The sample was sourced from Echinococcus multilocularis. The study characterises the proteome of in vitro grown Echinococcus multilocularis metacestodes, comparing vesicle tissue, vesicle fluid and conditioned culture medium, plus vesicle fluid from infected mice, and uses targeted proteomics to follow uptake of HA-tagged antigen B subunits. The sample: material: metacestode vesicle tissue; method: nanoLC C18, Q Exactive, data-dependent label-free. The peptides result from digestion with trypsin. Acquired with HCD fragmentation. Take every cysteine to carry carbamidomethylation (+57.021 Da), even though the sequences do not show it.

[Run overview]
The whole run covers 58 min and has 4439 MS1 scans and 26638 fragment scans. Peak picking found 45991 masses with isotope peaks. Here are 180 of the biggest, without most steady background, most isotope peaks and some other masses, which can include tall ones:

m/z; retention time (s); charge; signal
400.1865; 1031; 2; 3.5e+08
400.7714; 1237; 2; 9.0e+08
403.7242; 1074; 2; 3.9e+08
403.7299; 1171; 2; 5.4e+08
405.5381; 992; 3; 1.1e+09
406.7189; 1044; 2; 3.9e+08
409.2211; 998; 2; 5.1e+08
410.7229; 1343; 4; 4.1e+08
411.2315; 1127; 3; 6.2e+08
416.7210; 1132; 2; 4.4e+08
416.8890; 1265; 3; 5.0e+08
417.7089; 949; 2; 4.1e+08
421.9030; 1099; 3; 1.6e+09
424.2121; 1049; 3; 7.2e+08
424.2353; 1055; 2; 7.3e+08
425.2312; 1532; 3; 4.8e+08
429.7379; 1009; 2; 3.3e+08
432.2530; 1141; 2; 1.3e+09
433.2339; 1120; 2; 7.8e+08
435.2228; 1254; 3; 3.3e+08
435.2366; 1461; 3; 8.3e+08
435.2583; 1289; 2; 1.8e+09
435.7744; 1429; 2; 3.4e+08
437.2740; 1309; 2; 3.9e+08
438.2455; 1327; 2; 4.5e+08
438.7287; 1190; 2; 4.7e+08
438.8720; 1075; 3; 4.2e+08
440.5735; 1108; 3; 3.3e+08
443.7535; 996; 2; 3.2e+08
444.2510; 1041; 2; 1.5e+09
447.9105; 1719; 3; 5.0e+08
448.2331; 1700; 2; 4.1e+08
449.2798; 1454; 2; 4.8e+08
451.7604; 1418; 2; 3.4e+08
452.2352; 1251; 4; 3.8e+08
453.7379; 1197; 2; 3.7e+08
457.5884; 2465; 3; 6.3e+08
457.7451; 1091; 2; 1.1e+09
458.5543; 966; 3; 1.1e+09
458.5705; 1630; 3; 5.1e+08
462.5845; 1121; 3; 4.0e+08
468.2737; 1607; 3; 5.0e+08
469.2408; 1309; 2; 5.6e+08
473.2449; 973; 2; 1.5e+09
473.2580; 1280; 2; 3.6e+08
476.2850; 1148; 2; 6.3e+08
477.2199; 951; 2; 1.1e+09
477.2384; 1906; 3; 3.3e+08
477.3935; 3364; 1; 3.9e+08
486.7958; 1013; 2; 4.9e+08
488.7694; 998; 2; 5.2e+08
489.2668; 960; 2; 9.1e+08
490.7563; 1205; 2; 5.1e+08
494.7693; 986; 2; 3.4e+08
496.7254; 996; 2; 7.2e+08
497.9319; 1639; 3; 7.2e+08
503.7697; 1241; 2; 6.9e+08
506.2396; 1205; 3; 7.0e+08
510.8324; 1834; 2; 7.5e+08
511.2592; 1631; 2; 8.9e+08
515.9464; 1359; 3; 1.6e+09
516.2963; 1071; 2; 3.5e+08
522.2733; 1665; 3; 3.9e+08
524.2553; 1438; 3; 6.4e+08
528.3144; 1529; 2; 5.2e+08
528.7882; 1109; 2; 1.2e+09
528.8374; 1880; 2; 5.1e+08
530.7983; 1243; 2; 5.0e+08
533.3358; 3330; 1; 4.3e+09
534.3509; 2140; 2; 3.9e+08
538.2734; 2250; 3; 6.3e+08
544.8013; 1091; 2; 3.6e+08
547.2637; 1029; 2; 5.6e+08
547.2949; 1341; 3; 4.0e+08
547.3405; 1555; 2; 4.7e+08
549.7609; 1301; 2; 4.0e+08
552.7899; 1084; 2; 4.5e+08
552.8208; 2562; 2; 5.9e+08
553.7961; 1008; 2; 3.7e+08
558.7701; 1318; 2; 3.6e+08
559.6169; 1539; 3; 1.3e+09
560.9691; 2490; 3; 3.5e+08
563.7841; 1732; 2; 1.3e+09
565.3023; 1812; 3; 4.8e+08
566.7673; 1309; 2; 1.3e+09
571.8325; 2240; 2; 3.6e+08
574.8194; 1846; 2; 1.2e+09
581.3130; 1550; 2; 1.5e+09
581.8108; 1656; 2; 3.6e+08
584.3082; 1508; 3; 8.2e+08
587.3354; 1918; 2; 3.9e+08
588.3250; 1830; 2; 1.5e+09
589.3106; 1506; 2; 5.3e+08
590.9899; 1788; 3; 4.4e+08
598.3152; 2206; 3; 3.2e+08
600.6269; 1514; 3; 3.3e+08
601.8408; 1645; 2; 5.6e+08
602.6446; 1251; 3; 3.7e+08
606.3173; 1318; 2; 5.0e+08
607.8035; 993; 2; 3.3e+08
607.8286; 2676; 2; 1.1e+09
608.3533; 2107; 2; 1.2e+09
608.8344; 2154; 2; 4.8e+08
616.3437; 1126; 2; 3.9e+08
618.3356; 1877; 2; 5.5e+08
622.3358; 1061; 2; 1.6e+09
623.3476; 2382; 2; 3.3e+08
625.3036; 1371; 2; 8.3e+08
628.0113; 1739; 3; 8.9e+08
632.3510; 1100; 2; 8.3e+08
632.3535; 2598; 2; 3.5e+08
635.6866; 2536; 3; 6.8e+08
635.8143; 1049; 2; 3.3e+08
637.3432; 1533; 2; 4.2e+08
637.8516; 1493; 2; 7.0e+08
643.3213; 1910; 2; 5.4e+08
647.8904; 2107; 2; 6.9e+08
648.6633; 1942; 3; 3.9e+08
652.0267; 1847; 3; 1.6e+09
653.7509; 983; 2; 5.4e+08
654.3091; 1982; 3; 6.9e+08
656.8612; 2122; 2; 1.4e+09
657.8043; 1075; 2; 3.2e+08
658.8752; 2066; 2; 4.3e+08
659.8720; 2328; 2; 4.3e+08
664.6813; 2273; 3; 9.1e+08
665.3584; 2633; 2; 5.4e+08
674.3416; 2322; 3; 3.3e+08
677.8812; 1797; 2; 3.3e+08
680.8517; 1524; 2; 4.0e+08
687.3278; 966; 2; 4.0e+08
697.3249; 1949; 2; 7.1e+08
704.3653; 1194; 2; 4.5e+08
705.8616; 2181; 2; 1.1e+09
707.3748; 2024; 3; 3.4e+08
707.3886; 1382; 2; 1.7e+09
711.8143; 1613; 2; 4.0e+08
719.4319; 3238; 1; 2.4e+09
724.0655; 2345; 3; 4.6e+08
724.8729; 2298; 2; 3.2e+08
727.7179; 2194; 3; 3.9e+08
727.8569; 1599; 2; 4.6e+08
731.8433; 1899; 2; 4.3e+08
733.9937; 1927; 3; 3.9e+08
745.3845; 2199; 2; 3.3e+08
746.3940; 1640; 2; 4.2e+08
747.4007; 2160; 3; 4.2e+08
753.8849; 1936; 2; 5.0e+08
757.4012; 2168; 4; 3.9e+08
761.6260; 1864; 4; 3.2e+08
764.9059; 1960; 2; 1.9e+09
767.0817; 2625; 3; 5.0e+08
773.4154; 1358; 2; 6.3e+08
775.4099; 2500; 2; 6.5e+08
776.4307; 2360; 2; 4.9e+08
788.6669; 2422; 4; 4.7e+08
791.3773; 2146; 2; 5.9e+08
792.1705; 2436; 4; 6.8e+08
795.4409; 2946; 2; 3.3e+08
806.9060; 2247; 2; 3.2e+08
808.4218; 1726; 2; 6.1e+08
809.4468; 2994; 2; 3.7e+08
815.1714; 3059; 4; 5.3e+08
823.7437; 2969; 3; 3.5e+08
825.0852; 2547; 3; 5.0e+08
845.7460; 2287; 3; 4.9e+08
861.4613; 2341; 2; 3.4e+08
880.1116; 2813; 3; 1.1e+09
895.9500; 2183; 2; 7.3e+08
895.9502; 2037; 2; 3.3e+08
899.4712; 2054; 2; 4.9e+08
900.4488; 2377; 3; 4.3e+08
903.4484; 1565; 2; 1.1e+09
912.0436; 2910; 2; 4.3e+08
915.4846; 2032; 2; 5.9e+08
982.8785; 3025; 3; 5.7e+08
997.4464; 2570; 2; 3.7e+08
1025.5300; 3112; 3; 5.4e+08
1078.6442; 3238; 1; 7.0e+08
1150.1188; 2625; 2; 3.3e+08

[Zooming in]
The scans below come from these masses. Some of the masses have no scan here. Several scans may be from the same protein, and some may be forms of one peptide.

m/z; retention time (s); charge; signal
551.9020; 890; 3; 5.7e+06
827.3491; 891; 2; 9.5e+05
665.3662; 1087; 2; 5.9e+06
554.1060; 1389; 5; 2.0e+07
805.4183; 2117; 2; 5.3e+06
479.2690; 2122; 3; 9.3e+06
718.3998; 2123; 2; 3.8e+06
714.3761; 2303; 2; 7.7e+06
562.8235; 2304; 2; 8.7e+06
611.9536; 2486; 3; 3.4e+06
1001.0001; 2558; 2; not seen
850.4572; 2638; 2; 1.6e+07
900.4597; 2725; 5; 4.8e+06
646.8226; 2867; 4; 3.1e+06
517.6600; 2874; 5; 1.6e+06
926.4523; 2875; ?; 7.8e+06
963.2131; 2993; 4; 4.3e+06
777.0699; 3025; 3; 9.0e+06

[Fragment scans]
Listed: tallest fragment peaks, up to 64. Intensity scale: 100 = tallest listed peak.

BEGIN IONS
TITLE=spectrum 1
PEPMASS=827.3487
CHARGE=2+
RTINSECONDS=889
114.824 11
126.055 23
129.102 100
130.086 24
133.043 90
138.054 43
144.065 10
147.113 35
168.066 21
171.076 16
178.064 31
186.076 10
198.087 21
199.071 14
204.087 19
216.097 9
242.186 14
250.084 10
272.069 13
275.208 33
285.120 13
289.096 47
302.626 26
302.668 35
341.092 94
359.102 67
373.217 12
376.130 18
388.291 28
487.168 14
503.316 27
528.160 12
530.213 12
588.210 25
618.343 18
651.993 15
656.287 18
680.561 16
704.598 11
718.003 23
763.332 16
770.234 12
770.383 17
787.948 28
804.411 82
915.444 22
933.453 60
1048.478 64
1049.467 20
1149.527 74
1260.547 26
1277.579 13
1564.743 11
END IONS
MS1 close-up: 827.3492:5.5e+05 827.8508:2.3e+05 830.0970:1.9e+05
Peak annotations: y1-H2O (129.102), y1-NH3 (130.086), imm(C(cam)) (133.043), y1 (147.113), b2-H2O (199.071), internal-LK (242.186), y2 (275.208), internal-CQ (289.096), b3-H2O (359.102), internal-SCQ (376.130), y3 (388.291), y4 (503.316), b5-H2O (588.210), y5 (618.343), y7 (804.411), y8-H2O (915.444), y8 (933.453), y9 (1048.478), y10 (1149.527), y11-NH3 (1260.547), y11 (1277.579)
Interpretation: ESCQTDEGEDDLKK
Conf.: near certain, 99%
Lower-ranked matches: none
From: Cop9 signalosome complex subunit 2 (EmuJ_000119600, A0A087VZ03)

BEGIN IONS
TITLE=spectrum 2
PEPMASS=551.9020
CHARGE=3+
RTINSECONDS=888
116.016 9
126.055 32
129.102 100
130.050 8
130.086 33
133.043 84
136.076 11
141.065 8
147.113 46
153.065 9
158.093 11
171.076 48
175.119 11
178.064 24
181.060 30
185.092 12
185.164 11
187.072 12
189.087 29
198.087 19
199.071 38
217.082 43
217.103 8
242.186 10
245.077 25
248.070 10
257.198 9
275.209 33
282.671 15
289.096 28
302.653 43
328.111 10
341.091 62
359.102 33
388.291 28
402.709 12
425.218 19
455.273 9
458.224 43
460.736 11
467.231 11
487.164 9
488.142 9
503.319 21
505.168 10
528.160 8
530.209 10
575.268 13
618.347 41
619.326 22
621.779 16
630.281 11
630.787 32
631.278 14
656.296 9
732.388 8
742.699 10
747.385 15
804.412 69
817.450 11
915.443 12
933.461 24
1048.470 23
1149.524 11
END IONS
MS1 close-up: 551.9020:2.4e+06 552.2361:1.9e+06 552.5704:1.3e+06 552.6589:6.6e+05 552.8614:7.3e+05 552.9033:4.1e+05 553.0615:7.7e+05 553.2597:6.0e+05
Same neutral mass as scan 1, in a different charge state and at about the same time. Shared peaks include scan 1's y2, y3, y4, y5, y7, y8, y9 and y10.
Peak annotations: y1-H2O (129.102), y1-NH3 (130.086), imm(C(cam)) (133.043), y1 (147.113), internal-EG (187.072), a2 (189.087), b2-H2O (199.071), b2 (217.082), internal-LK (242.186), internal-DE (245.077), internal-SC (248.070), y2-H2O (257.198), y2 (275.209), internal-CQ (289.096), b3-H2O (359.102), y3 (388.291), y7(2+) (402.709), y8-H2O(2+) (458.224), y8(2+) (467.231), b4-H2O (487.164), b4-NH3 (488.142), y4 (503.319), b4 (505.168), y10(2+) (575.268), y5 (618.347), y11-NH3(2+) (630.787), y6 (747.385), y7 (804.412), y8-H2O (915.443), y8 (933.461), y9 (1048.470), y10 (1149.524)
Interpretation: ESCQTDEGEDDLKK
Conf.: near certain, 99%
Lower-ranked matches: none
From: Cop9 signalosome complex subunit 2 (EmuJ_000119600, A0A087VZ03)

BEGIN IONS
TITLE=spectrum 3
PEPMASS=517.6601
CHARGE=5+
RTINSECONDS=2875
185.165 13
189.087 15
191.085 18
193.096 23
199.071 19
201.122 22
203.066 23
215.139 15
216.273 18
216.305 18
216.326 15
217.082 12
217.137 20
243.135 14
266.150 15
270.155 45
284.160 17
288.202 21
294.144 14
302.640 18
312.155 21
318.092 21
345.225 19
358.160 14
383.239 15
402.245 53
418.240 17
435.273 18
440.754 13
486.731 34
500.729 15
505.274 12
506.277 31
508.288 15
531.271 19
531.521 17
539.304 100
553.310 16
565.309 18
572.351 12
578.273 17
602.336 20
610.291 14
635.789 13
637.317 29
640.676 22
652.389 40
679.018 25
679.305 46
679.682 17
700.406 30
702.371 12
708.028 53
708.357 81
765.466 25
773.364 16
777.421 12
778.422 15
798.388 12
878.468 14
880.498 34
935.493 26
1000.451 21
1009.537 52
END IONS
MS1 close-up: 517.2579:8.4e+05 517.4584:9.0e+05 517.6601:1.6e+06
Peak annotations: a2 (189.087), b2-H2O (199.071), internal-SI (201.122), internal-SD (203.066), internal-IE-CO (215.139), b2 (217.082), internal-IE (243.135), y4(2+) (270.155), y2 (288.202), b3-H2O (312.155), internal-SDD (318.092), internal-IED (358.160), y6(2+) (383.239), y3 (402.245), y7(2+) (440.754), y8(2+) (505.274), y4 (539.304), y13(3+) (553.310), y14(3+) (602.336), y15(3+) (640.676), y5 (652.389), y16(3+) (679.018), y17(3+) (708.028), y17(3+) M+1 (708.357), y6 (765.466), y7 (880.498), y8 (1009.537)
Interpretation: ESIMSDDFIREHIEDLLHNIR with an M+2 precursor
Conf.: near certain, 99%
Lower-ranked matches: none
From: Cop9 signalosome complex subunit 2 (EmuJ_000119600, A0A087VZ03)

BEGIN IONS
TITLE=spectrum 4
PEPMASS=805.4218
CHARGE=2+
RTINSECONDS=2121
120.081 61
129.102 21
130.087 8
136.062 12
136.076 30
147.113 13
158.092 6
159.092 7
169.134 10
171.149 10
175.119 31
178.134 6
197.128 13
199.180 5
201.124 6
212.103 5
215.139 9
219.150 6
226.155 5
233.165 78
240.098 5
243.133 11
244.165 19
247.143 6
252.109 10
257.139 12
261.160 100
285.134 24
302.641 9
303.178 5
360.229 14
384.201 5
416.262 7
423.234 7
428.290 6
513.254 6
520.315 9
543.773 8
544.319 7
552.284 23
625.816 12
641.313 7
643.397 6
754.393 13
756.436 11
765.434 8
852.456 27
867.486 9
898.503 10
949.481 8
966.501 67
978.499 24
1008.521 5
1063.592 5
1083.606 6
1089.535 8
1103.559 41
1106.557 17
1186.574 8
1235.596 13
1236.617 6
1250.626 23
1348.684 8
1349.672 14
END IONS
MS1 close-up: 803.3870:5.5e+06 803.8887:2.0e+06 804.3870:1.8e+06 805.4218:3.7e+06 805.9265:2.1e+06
Peak annotations: imm(F) (120.081), imm(Y) (136.076), y1-NH3 (158.092), y1 (175.119), internal-LE-CO (215.139), a2 (233.165), internal-LE (243.133), b2 (261.160), y2 (303.178), y3 (416.262), y4 (544.319), y8 (978.499), y9-NH3 (1089.535), y9 (1106.557), y10 (1235.596), y11 (1348.684)
Interpretation: LFLEQGDYVQLQR with an M+1 precursor
Conf.: near certain, 99%
Lower-ranked matches: none
From: Cop9 signalosome complex subunit 2 (EmuJ_000119600, A0A087VZ03)
Looks chimeric with: LFVFHNSTQLFTR/2 at m/z 805.43, with b3 (360.229), y3 (423.234), y7 (852.456), y8 (966.501), y9 (1103.559), y10 (1250.626)

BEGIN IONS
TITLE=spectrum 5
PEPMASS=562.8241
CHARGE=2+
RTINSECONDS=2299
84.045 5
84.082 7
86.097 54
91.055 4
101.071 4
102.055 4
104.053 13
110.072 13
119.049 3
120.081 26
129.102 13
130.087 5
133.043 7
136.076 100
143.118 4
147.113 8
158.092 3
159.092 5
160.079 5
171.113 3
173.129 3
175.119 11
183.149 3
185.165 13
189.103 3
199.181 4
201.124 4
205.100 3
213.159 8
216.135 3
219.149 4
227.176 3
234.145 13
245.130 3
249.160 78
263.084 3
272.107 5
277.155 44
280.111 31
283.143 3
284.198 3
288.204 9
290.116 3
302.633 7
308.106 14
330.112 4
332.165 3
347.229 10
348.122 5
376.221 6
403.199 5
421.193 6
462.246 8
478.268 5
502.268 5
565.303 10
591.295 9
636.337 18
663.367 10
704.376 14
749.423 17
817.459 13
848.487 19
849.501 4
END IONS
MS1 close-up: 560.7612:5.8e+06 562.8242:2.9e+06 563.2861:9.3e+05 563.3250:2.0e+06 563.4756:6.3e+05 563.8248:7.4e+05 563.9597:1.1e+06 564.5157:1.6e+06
Peak annotations: imm(K-NH3) (84.082), imm(L/I) (86.097), imm(M) (104.053), y1-H2O (129.102), y1-NH3 (130.087), imm(Y) (136.076), y1 (147.113), internal-LS-CO (173.129), internal-LV-CO (185.165), internal-LS (201.124), internal-LV (213.159), y2-H2O (216.135), y2 (234.145), internal-ML (245.130), a2 (249.160), internal-ASM-H2O (272.107), b2 (277.155), internal-VLA (284.198), internal-ASM (290.116), internal-SML (332.165), y3 (347.229), b3 (376.221), internal-LASM (403.199), y4 (478.268), y5 (565.303), y6 (636.337), y7 (749.423), y8 (848.487)
Interpretation: YLVLASMLSK
Conf.: near certain, 99%
Lower-ranked matches: none
From: Cop9 signalosome complex subunit 2 (EmuJ_000119600, A0A087VZ03)

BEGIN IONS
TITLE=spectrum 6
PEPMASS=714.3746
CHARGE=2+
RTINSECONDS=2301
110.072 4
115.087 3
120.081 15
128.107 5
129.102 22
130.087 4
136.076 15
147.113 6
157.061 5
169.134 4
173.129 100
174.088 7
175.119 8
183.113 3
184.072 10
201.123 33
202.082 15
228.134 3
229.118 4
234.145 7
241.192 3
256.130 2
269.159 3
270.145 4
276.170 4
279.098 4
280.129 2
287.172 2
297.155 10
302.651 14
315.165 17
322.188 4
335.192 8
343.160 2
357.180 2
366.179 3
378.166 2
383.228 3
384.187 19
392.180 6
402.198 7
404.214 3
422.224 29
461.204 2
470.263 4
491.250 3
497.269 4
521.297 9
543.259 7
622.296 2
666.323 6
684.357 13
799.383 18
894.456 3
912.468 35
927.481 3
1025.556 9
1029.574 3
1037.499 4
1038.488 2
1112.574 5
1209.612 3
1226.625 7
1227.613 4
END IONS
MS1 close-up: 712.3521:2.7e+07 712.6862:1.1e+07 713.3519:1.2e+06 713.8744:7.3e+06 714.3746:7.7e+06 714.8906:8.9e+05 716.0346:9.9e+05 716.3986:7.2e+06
Peak annotations: y1-H2O (129.102), y1-NH3 (130.087), imm(Y) (136.076), y1 (147.113), a2 (173.129), internal-NS-CO (174.088), b2-H2O (183.113), internal-NS-H2O (184.072), b2 (201.123), internal-NS (202.082), internal-IN (228.134), internal-LD (229.118), y2 (234.145), internal-DY (279.098), a3 (287.172), b3-H2O (297.155), b3 (315.165), y3 (335.192), internal-DYV (378.166), b4-H2O (384.187), internal-LDY (392.180), b4 (402.198), y4-H2O (404.214), y4 (422.224), internal-LDYV (491.250), b5-H2O (497.269), y5 (521.297), y6 (684.357), y7 (799.383), y8-H2O (894.456), y8 (912.468), y9 (1025.556), y10 (1112.574), y11 (1226.625)
Interpretation: SINSILDYVSTSK with an M+1 precursor
Conf.: near certain, 99%
Lower-ranked matches: none
From: Cop9 signalosome complex subunit 2 (EmuJ_000119600, A0A087VZ03)

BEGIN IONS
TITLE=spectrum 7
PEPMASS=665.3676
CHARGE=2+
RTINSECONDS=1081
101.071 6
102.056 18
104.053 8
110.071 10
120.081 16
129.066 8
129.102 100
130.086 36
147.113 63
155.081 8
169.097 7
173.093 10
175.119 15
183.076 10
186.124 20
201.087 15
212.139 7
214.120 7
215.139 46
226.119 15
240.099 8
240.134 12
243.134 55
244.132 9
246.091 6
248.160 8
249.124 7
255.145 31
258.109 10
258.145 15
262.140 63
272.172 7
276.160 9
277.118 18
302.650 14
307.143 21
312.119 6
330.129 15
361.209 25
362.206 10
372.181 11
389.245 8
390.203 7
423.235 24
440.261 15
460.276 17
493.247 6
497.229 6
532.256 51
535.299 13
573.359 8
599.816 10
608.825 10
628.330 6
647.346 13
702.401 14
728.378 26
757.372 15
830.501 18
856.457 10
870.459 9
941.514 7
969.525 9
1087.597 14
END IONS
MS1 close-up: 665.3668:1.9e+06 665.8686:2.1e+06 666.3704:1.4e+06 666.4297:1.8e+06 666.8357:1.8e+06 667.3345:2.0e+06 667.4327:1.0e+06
Peak annotations: imm(Q) (101.071), imm(E) (102.056), y1-H2O (129.102), y1-NH3 (130.086), y1 (147.113), a2 (215.139), internal-EQ-H2O (240.099), internal-KE-H2O (240.134), b2 (243.134), y2-H2O (244.132), internal-EQ (258.109), internal-KE (258.145), y2 (262.140), y3 (361.209), y4 (460.276), y9-H2O(2+) (535.299), y5 (573.359), y10-H2O(2+) (599.816), y10(2+) (608.825), b5 (628.330), y6 (702.401), b6 (757.372), y7 (830.501), b7 (870.459), b8 (969.525), y9 (1087.597)
Interpretation: IEEQKEIVVDK
Conf.: near certain, 99%
Lower-ranked matches: none
From: Actin depolymerizing factor (EmuJ_000528900, A0A068Y6T7)

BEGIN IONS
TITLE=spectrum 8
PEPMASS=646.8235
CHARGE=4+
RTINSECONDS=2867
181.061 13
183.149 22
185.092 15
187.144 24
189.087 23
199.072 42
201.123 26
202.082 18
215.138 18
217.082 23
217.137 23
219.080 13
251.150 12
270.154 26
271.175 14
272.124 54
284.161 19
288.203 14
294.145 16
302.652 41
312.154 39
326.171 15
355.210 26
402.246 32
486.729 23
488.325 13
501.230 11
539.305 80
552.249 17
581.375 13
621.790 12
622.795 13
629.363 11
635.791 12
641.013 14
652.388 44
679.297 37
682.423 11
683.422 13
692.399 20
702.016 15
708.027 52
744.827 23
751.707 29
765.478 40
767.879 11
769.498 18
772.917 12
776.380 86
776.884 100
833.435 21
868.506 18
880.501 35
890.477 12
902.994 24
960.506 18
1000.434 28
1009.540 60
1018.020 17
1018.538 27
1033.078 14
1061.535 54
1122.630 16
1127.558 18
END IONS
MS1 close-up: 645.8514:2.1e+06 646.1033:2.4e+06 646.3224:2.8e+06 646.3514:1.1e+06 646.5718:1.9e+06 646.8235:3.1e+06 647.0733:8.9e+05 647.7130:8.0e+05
Peak annotations: a2 (189.087), b2-H2O (199.072), internal-SI (201.123), b2 (217.082), internal-MS (219.080), internal-HI (251.150), y4(2+) (270.154), y2-NH3 (271.175), y2 (288.203), b3-H2O (312.154), y3 (402.246), y4 (539.305), y5 (652.388), y17(3+) (708.027), y18(3+) (751.707), y6 (765.478), y12(2+) (772.917), y7 (880.501), y14(2+) (902.994), y15(2+) (960.506), y8 (1009.540), y16(2+) (1018.020), y17(2+) (1061.535), y9 (1122.630)
Interpretation: ESIMSDDFIREHIEDLLHNIR with an M+2 precursor
Conf.: near certain, 99%
Lower-ranked matches: none
From: Cop9 signalosome complex subunit 2 (EmuJ_000119600, A0A087VZ03)

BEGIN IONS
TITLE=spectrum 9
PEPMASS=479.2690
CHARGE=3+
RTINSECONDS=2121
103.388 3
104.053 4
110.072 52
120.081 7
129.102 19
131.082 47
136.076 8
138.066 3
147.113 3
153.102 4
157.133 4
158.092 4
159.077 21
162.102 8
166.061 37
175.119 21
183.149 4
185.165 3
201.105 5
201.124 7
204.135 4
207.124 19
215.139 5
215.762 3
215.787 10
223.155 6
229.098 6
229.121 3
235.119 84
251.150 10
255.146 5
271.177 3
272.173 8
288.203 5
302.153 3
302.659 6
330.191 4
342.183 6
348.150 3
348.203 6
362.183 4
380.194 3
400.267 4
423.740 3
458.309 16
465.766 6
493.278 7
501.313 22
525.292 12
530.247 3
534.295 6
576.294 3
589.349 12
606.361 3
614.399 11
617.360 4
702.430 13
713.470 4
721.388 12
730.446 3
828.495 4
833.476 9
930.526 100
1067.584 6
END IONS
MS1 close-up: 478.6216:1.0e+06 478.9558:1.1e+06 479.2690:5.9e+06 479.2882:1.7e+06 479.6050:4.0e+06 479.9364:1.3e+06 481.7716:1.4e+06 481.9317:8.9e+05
Peak annotations: imm(M) (104.053), imm(H) (110.072), a2 (131.082), y1-NH3 (158.092), b2 (159.077), y1 (175.119), internal-PH-CO (207.124), internal-PH (235.119), y2-NH3 (271.177), y2 (288.203), internal-IMG (302.153), internal-PMI (342.183), internal-IPH (348.203), y4 (458.309), y8(2+) (465.766), internal-PMIMG (530.247), y9(2+) (534.295), internal-PHPMI (576.294), y5 (589.349), y6 (702.430), y7 (833.476), y8 (930.526), y9 (1067.584)
Interpretation: SAIPHPMIMGIIR
Conf.: near certain, 99%
Lower-ranked matches: none
From: Cop9 signalosome complex subunit 2 (EmuJ_000119600, A0A087VZ03)
Looks chimeric with: HLELLDVLTKPR/3 at m/z 478.62, with b2 (251.150), y2 (272.173), b3 (380.194), y3 (400.267), b4 (493.278), y4 (501.313), b5 (606.361), y5 (614.399), y6 (713.470), b6 (721.388), y7 (828.495)

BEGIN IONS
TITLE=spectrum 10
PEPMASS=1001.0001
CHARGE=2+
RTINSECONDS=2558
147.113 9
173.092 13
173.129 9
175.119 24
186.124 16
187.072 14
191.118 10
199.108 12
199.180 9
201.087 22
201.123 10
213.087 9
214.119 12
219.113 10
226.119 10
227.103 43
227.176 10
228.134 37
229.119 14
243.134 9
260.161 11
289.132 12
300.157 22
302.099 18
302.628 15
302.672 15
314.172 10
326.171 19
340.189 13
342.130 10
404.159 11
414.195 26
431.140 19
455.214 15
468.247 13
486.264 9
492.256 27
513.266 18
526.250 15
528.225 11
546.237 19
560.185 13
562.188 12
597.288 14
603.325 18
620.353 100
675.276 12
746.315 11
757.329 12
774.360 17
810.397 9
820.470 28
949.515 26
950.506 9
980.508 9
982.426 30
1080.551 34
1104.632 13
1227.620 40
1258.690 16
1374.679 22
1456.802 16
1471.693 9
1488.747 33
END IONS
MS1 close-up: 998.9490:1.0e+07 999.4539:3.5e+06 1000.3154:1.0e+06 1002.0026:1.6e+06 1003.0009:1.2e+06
Peak annotations: y1 (147.113), b2 (187.072), b3 (300.157), b4 (414.195), b5 (513.266), y5-NH3 (603.325), y5 (620.353), y7 (820.470), y8 (949.515), y9 (1080.551), y10 (1227.620), y11 (1374.679), y12-NH3 (1471.693), y12 (1488.747)
Interpretation: ADLNVNFFMESIPGYRK
Conf.: near certain, 99%
Lower-ranked matches: none
From: Actin depolymerizing factor (EmuJ_000528900, A0A068Y6T7)

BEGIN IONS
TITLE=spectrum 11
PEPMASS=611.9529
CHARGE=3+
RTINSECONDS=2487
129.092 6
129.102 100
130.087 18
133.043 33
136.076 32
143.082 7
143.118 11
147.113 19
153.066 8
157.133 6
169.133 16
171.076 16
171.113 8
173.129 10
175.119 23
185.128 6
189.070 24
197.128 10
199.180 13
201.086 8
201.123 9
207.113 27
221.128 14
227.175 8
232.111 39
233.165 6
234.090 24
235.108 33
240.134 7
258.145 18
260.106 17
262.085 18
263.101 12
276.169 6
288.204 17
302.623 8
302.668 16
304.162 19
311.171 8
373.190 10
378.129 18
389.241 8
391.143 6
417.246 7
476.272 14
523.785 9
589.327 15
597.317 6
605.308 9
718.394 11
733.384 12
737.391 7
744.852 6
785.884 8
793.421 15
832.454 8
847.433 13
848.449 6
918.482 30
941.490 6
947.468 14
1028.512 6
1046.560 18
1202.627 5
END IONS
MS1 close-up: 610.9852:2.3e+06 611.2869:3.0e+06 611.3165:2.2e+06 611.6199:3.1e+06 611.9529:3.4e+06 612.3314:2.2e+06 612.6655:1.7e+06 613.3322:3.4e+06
Peak annotations: y1-H2O (129.102), y1-NH3 (130.087), a1 (133.043), y1 (147.113), a2 (234.090), y2-H2O (258.145), b2 (262.085), internal-FDD (378.129), y3 (389.241), b3-H2O (391.143), y4 (476.272), y9(2+) (523.785), y10(2+) (597.317), y5 (605.308), y6 (718.394), y13(2+) (785.884), y7 (847.433), y8 (918.482), y9 (1046.560)
Interpretation: CTFDDFKAELESLEK with an M+2 precursor
Conf.: near certain, 99%
Lower-ranked matches: none
From: Actin depolymerizing factor (EmuJ_000528900, A0A068Y6T7)

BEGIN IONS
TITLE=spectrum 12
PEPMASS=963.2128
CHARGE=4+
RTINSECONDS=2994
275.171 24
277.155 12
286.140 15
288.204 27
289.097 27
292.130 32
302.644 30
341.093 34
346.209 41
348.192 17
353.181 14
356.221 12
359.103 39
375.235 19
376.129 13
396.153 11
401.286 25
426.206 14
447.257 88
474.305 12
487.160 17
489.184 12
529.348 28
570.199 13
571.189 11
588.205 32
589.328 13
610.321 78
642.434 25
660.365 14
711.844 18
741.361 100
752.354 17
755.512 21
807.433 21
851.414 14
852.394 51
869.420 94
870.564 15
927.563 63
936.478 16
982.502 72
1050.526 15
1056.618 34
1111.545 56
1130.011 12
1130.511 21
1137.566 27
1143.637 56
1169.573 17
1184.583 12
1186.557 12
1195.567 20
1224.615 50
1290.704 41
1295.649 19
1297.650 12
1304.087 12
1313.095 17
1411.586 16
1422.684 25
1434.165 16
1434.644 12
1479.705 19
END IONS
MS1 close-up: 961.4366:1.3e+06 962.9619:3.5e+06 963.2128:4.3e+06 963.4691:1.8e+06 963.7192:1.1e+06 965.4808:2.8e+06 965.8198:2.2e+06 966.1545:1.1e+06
Peak annotations: y2 (275.171), internal-IY (277.155), internal-CQ (289.097), y3 (346.209), internal-IYA (348.192), internal-LLE (356.221), b3-H2O (359.103), internal-SCQ (376.129), y7-H2O(2+) (426.206), y4 (447.257), b4-H2O (487.160), b5-H2O (588.205), y5 (610.321), y6 (741.361), y7-H2O (851.414), y7-NH3 (852.394), y7 (869.420), y8 (982.502), y9 (1111.545), b20-H2O(2+) (1130.011), b20-NH3(2+) (1130.511), b21-H2O(2+) (1186.557), b23-NH3(2+) (1304.087)
Interpretation: ESCQTDEGEDDLKKGTQLLEIYALEIQMYTAQK with an M+2 precursor
Conf.: likely, 75%
Lower-ranked matches: ESCQTDEGEDDLKKGTQ(deam)LLEIYALEIQMYTAQK with an M+1 precursor (long shot, 10%)
Deamidation and a 13C precursor both add about 1 Da.
From: Cop9 signalosome complex subunit 2 (EmuJ_000119600, A0A087VZ03)

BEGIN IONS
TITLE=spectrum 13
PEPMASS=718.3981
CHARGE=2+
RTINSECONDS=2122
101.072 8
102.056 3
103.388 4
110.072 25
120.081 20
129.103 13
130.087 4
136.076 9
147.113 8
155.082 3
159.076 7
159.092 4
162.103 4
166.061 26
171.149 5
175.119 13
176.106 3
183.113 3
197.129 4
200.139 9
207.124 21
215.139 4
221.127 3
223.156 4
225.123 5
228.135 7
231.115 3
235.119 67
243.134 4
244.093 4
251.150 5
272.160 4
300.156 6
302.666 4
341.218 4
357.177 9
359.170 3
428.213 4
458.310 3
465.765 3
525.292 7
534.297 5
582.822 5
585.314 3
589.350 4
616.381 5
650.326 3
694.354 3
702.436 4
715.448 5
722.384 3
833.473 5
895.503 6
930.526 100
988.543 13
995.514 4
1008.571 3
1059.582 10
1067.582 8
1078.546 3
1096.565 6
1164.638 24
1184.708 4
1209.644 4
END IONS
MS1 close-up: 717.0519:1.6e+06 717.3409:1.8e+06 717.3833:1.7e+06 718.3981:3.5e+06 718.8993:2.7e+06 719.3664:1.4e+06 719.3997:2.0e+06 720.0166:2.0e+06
Same neutral mass as scan 9, in a different charge state and at about the same time. Shared peaks include scan 9's y4, y5, y6, y7, y8, y8(2+), y9 and y9(2+).
Peak annotations: imm(H) (110.072), b2 (159.076), y1 (175.119), b3 (272.160), y4 (458.310), y8(2+) (465.765), y9(2+) (534.297), y10(2+) (582.822), b6-H2O (585.314), y5 (589.350), y6 (702.436), y7 (833.473), y8 (930.526), y9 (1067.582), y10 (1164.638)
Interpretation: SAIPHPMIMGIIR
Conf.: near certain, 99%
Lower-ranked matches: none
From: Cop9 signalosome complex subunit 2 (EmuJ_000119600, A0A087VZ03)

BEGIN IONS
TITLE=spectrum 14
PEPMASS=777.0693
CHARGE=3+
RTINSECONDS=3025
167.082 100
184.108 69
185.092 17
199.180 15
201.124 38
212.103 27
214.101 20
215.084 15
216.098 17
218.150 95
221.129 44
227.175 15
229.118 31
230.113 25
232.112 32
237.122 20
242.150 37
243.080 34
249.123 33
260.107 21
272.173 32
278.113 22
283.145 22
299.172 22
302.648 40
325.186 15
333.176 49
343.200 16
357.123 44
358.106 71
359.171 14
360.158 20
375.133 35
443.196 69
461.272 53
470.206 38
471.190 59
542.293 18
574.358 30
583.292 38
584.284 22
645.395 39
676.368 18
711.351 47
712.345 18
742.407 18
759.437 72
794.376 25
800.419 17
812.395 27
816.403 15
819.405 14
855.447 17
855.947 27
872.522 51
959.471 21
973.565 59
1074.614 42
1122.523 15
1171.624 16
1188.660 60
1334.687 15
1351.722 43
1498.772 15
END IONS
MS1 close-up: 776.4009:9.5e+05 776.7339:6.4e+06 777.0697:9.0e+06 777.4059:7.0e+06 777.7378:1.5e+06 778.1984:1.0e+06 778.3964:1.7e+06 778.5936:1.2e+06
Peak annotations: internal-LL-CO (199.180), y2-NH3 (201.124), internal-QT-H2O (212.103), internal-NT (216.098), y2 (218.150), internal-TF-CO (221.129), internal-LL (227.175), internal-DL (229.118), internal-QT (230.113), a2 (232.112), internal-LQ (242.150), b2-NH3 (243.080), internal-TF (249.123), b2 (260.107), internal-YN (278.113), internal-LNA (299.172), internal-LQT-H2O (325.186), y3 (333.176), internal-LQT (343.200), b3-H2O (357.123), b3-NH3 (358.106), internal-MDL (360.158), b3 (375.133), y4 (461.272), b4-H2O (470.206), b4-NH3 (471.190), y5 (574.358), b5-H2O (583.292), y6 (645.395), y12(2+) (676.368), b6-H2O (711.351), y7-NH3 (742.407), y7 (759.437), y14(2+) (800.419), b7-H2O (812.395), y15-H2O(2+) (855.447), y15-NH3(2+) (855.947), y8 (872.522), b8-H2O (959.471), y9 (973.565), y10 (1074.614), b9-H2O (1122.523), y11-NH3 (1171.624), y11 (1188.660), y12-NH3 (1334.687), y12 (1351.722)
Interpretation: QMDLLQTFYNTTLNALKDAK with an M+1 precursor
Conf.: near certain, 99%
Lower-ranked matches: none
From: Cop9 signalosome complex subunit 2 (EmuJ_000119600, A0A087VZ03)

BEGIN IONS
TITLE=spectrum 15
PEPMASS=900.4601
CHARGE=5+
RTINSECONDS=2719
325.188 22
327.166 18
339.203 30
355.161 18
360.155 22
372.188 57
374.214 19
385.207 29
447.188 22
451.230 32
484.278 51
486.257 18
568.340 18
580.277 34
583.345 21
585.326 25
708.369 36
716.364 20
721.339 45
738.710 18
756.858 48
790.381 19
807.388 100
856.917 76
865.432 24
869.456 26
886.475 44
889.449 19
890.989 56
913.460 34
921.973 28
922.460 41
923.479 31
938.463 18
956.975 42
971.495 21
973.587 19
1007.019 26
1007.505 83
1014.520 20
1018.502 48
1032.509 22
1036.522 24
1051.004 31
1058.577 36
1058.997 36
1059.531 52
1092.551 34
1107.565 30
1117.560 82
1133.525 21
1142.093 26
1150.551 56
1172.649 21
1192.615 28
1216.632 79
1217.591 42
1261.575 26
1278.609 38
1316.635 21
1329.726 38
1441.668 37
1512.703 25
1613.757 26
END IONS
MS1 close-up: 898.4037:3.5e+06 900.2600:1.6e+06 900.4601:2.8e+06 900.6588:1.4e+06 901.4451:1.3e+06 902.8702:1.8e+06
Peak annotations: internal-INP (325.188), internal-PQI (339.203), b4-NH3 (355.161), internal-PFD (360.155), b4 (372.188), internal-PFDS (447.188), y3 (451.230), y4 (580.277), y5 (708.369), internal-PETKPY (716.364), y11(2+) (721.339), b20(3+) (738.710), y12(2+) (756.858), y13(2+) (807.388), y14(2+) (856.917), y15(2+) (913.460), y7 (922.460), b17(2+) (938.463), y16(2+) (956.975), y17(2+) (1007.505), y8-H2O (1018.502), b19(2+) (1051.004), y19(2+) (1092.551), b20(2+) (1107.565), y9-NH3 (1133.525), y20(2+) (1142.093), y9 (1150.551), b22(2+) (1192.615), y10-NH3 (1261.575), y10 (1278.609), y11 (1441.668), y12 (1512.703), y13 (1613.757)
Interpretation: SGINPFDSPETKPYKVDPQIVAVTSLVTAYQNNDVKEFER with an M+2 precursor
Conf.: near certain, 99%
Lower-ranked matches: none
From: Cop9 signalosome complex subunit 2 (EmuJ_000119600, A0A087VZ03)

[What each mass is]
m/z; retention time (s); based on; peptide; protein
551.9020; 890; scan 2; ESCQTDEGEDDLKK; Cop9 signalosome complex subunit 2 (A0A087VZ03)
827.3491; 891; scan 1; ESCQTDEGEDDLKK; Cop9 signalosome complex subunit 2 (A0A087VZ03)
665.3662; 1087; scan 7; IEEQKEIVVDK; Actin depolymerizing factor (A0A068Y6T7)
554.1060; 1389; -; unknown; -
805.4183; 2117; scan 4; LFLEQGDYVQLQR with an M+1 precursor; Cop9 signalosome complex subunit 2 (A0A087VZ03)
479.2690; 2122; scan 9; SAIPHPMIMGIIR; Cop9 signalosome complex subunit 2 (A0A087VZ03)
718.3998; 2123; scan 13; SAIPHPMIMGIIR; Cop9 signalosome complex subunit 2 (A0A087VZ03)
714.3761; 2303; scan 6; SINSILDYVSTSK with an M+1 precursor; Cop9 signalosome complex subunit 2 (A0A087VZ03)
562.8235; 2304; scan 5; YLVLASMLSK; Cop9 signalosome complex subunit 2 (A0A087VZ03)
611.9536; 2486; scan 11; CTFDDFKAELESLEK with an M+2 precursor; Actin depolymerizing factor (A0A068Y6T7)
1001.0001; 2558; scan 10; ADLNVNFFMESIPGYRK; Actin depolymerizing factor (A0A068Y6T7)
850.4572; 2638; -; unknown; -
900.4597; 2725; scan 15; SGINPFDSPETKPYKVDPQIVAVTSLVTAYQNNDVKEFER with an M+2 precursor; Cop9 signalosome complex subunit 2 (A0A087VZ03)
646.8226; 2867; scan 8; ESIMSDDFIREHIEDLLHNIR with an M+2 precursor; Cop9 signalosome complex subunit 2 (A0A087VZ03)
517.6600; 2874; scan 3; ESIMSDDFIREHIEDLLHNIR with an M+2 precursor; Cop9 signalosome complex subunit 2 (A0A087VZ03)
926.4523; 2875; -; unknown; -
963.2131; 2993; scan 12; ESCQTDEGEDDLKKGTQLLEIYALEIQMYTAQK with an M+2 precursor (uncertain); Cop9 signalosome complex subunit 2 (A0A087VZ03)
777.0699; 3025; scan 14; QMDLLQTFYNTTLNALKDAK with an M+1 precursor; Cop9 signalosome complex subunit 2 (A0A087VZ03)

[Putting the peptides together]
- Scans 1, 2, 3, 4, 5, 6, 8, 9, 12, 13, 14 and 15: 9 peptides of Cop9 signalosome complex subunit 2 (EmuJ_000119600, A0A087VZ03). These scans cover residues 113-145, 160-172, 179-211, 228-240, 281-330 and 337-357 of its 451 residues.
- Scans 7, 10 and 11: 3 peptides of Actin depolymerizing factor (EmuJ_000528900, A0A068Y6T7). These scans cover residues 31-41, 47-61 and 121-137 of its 137 residues.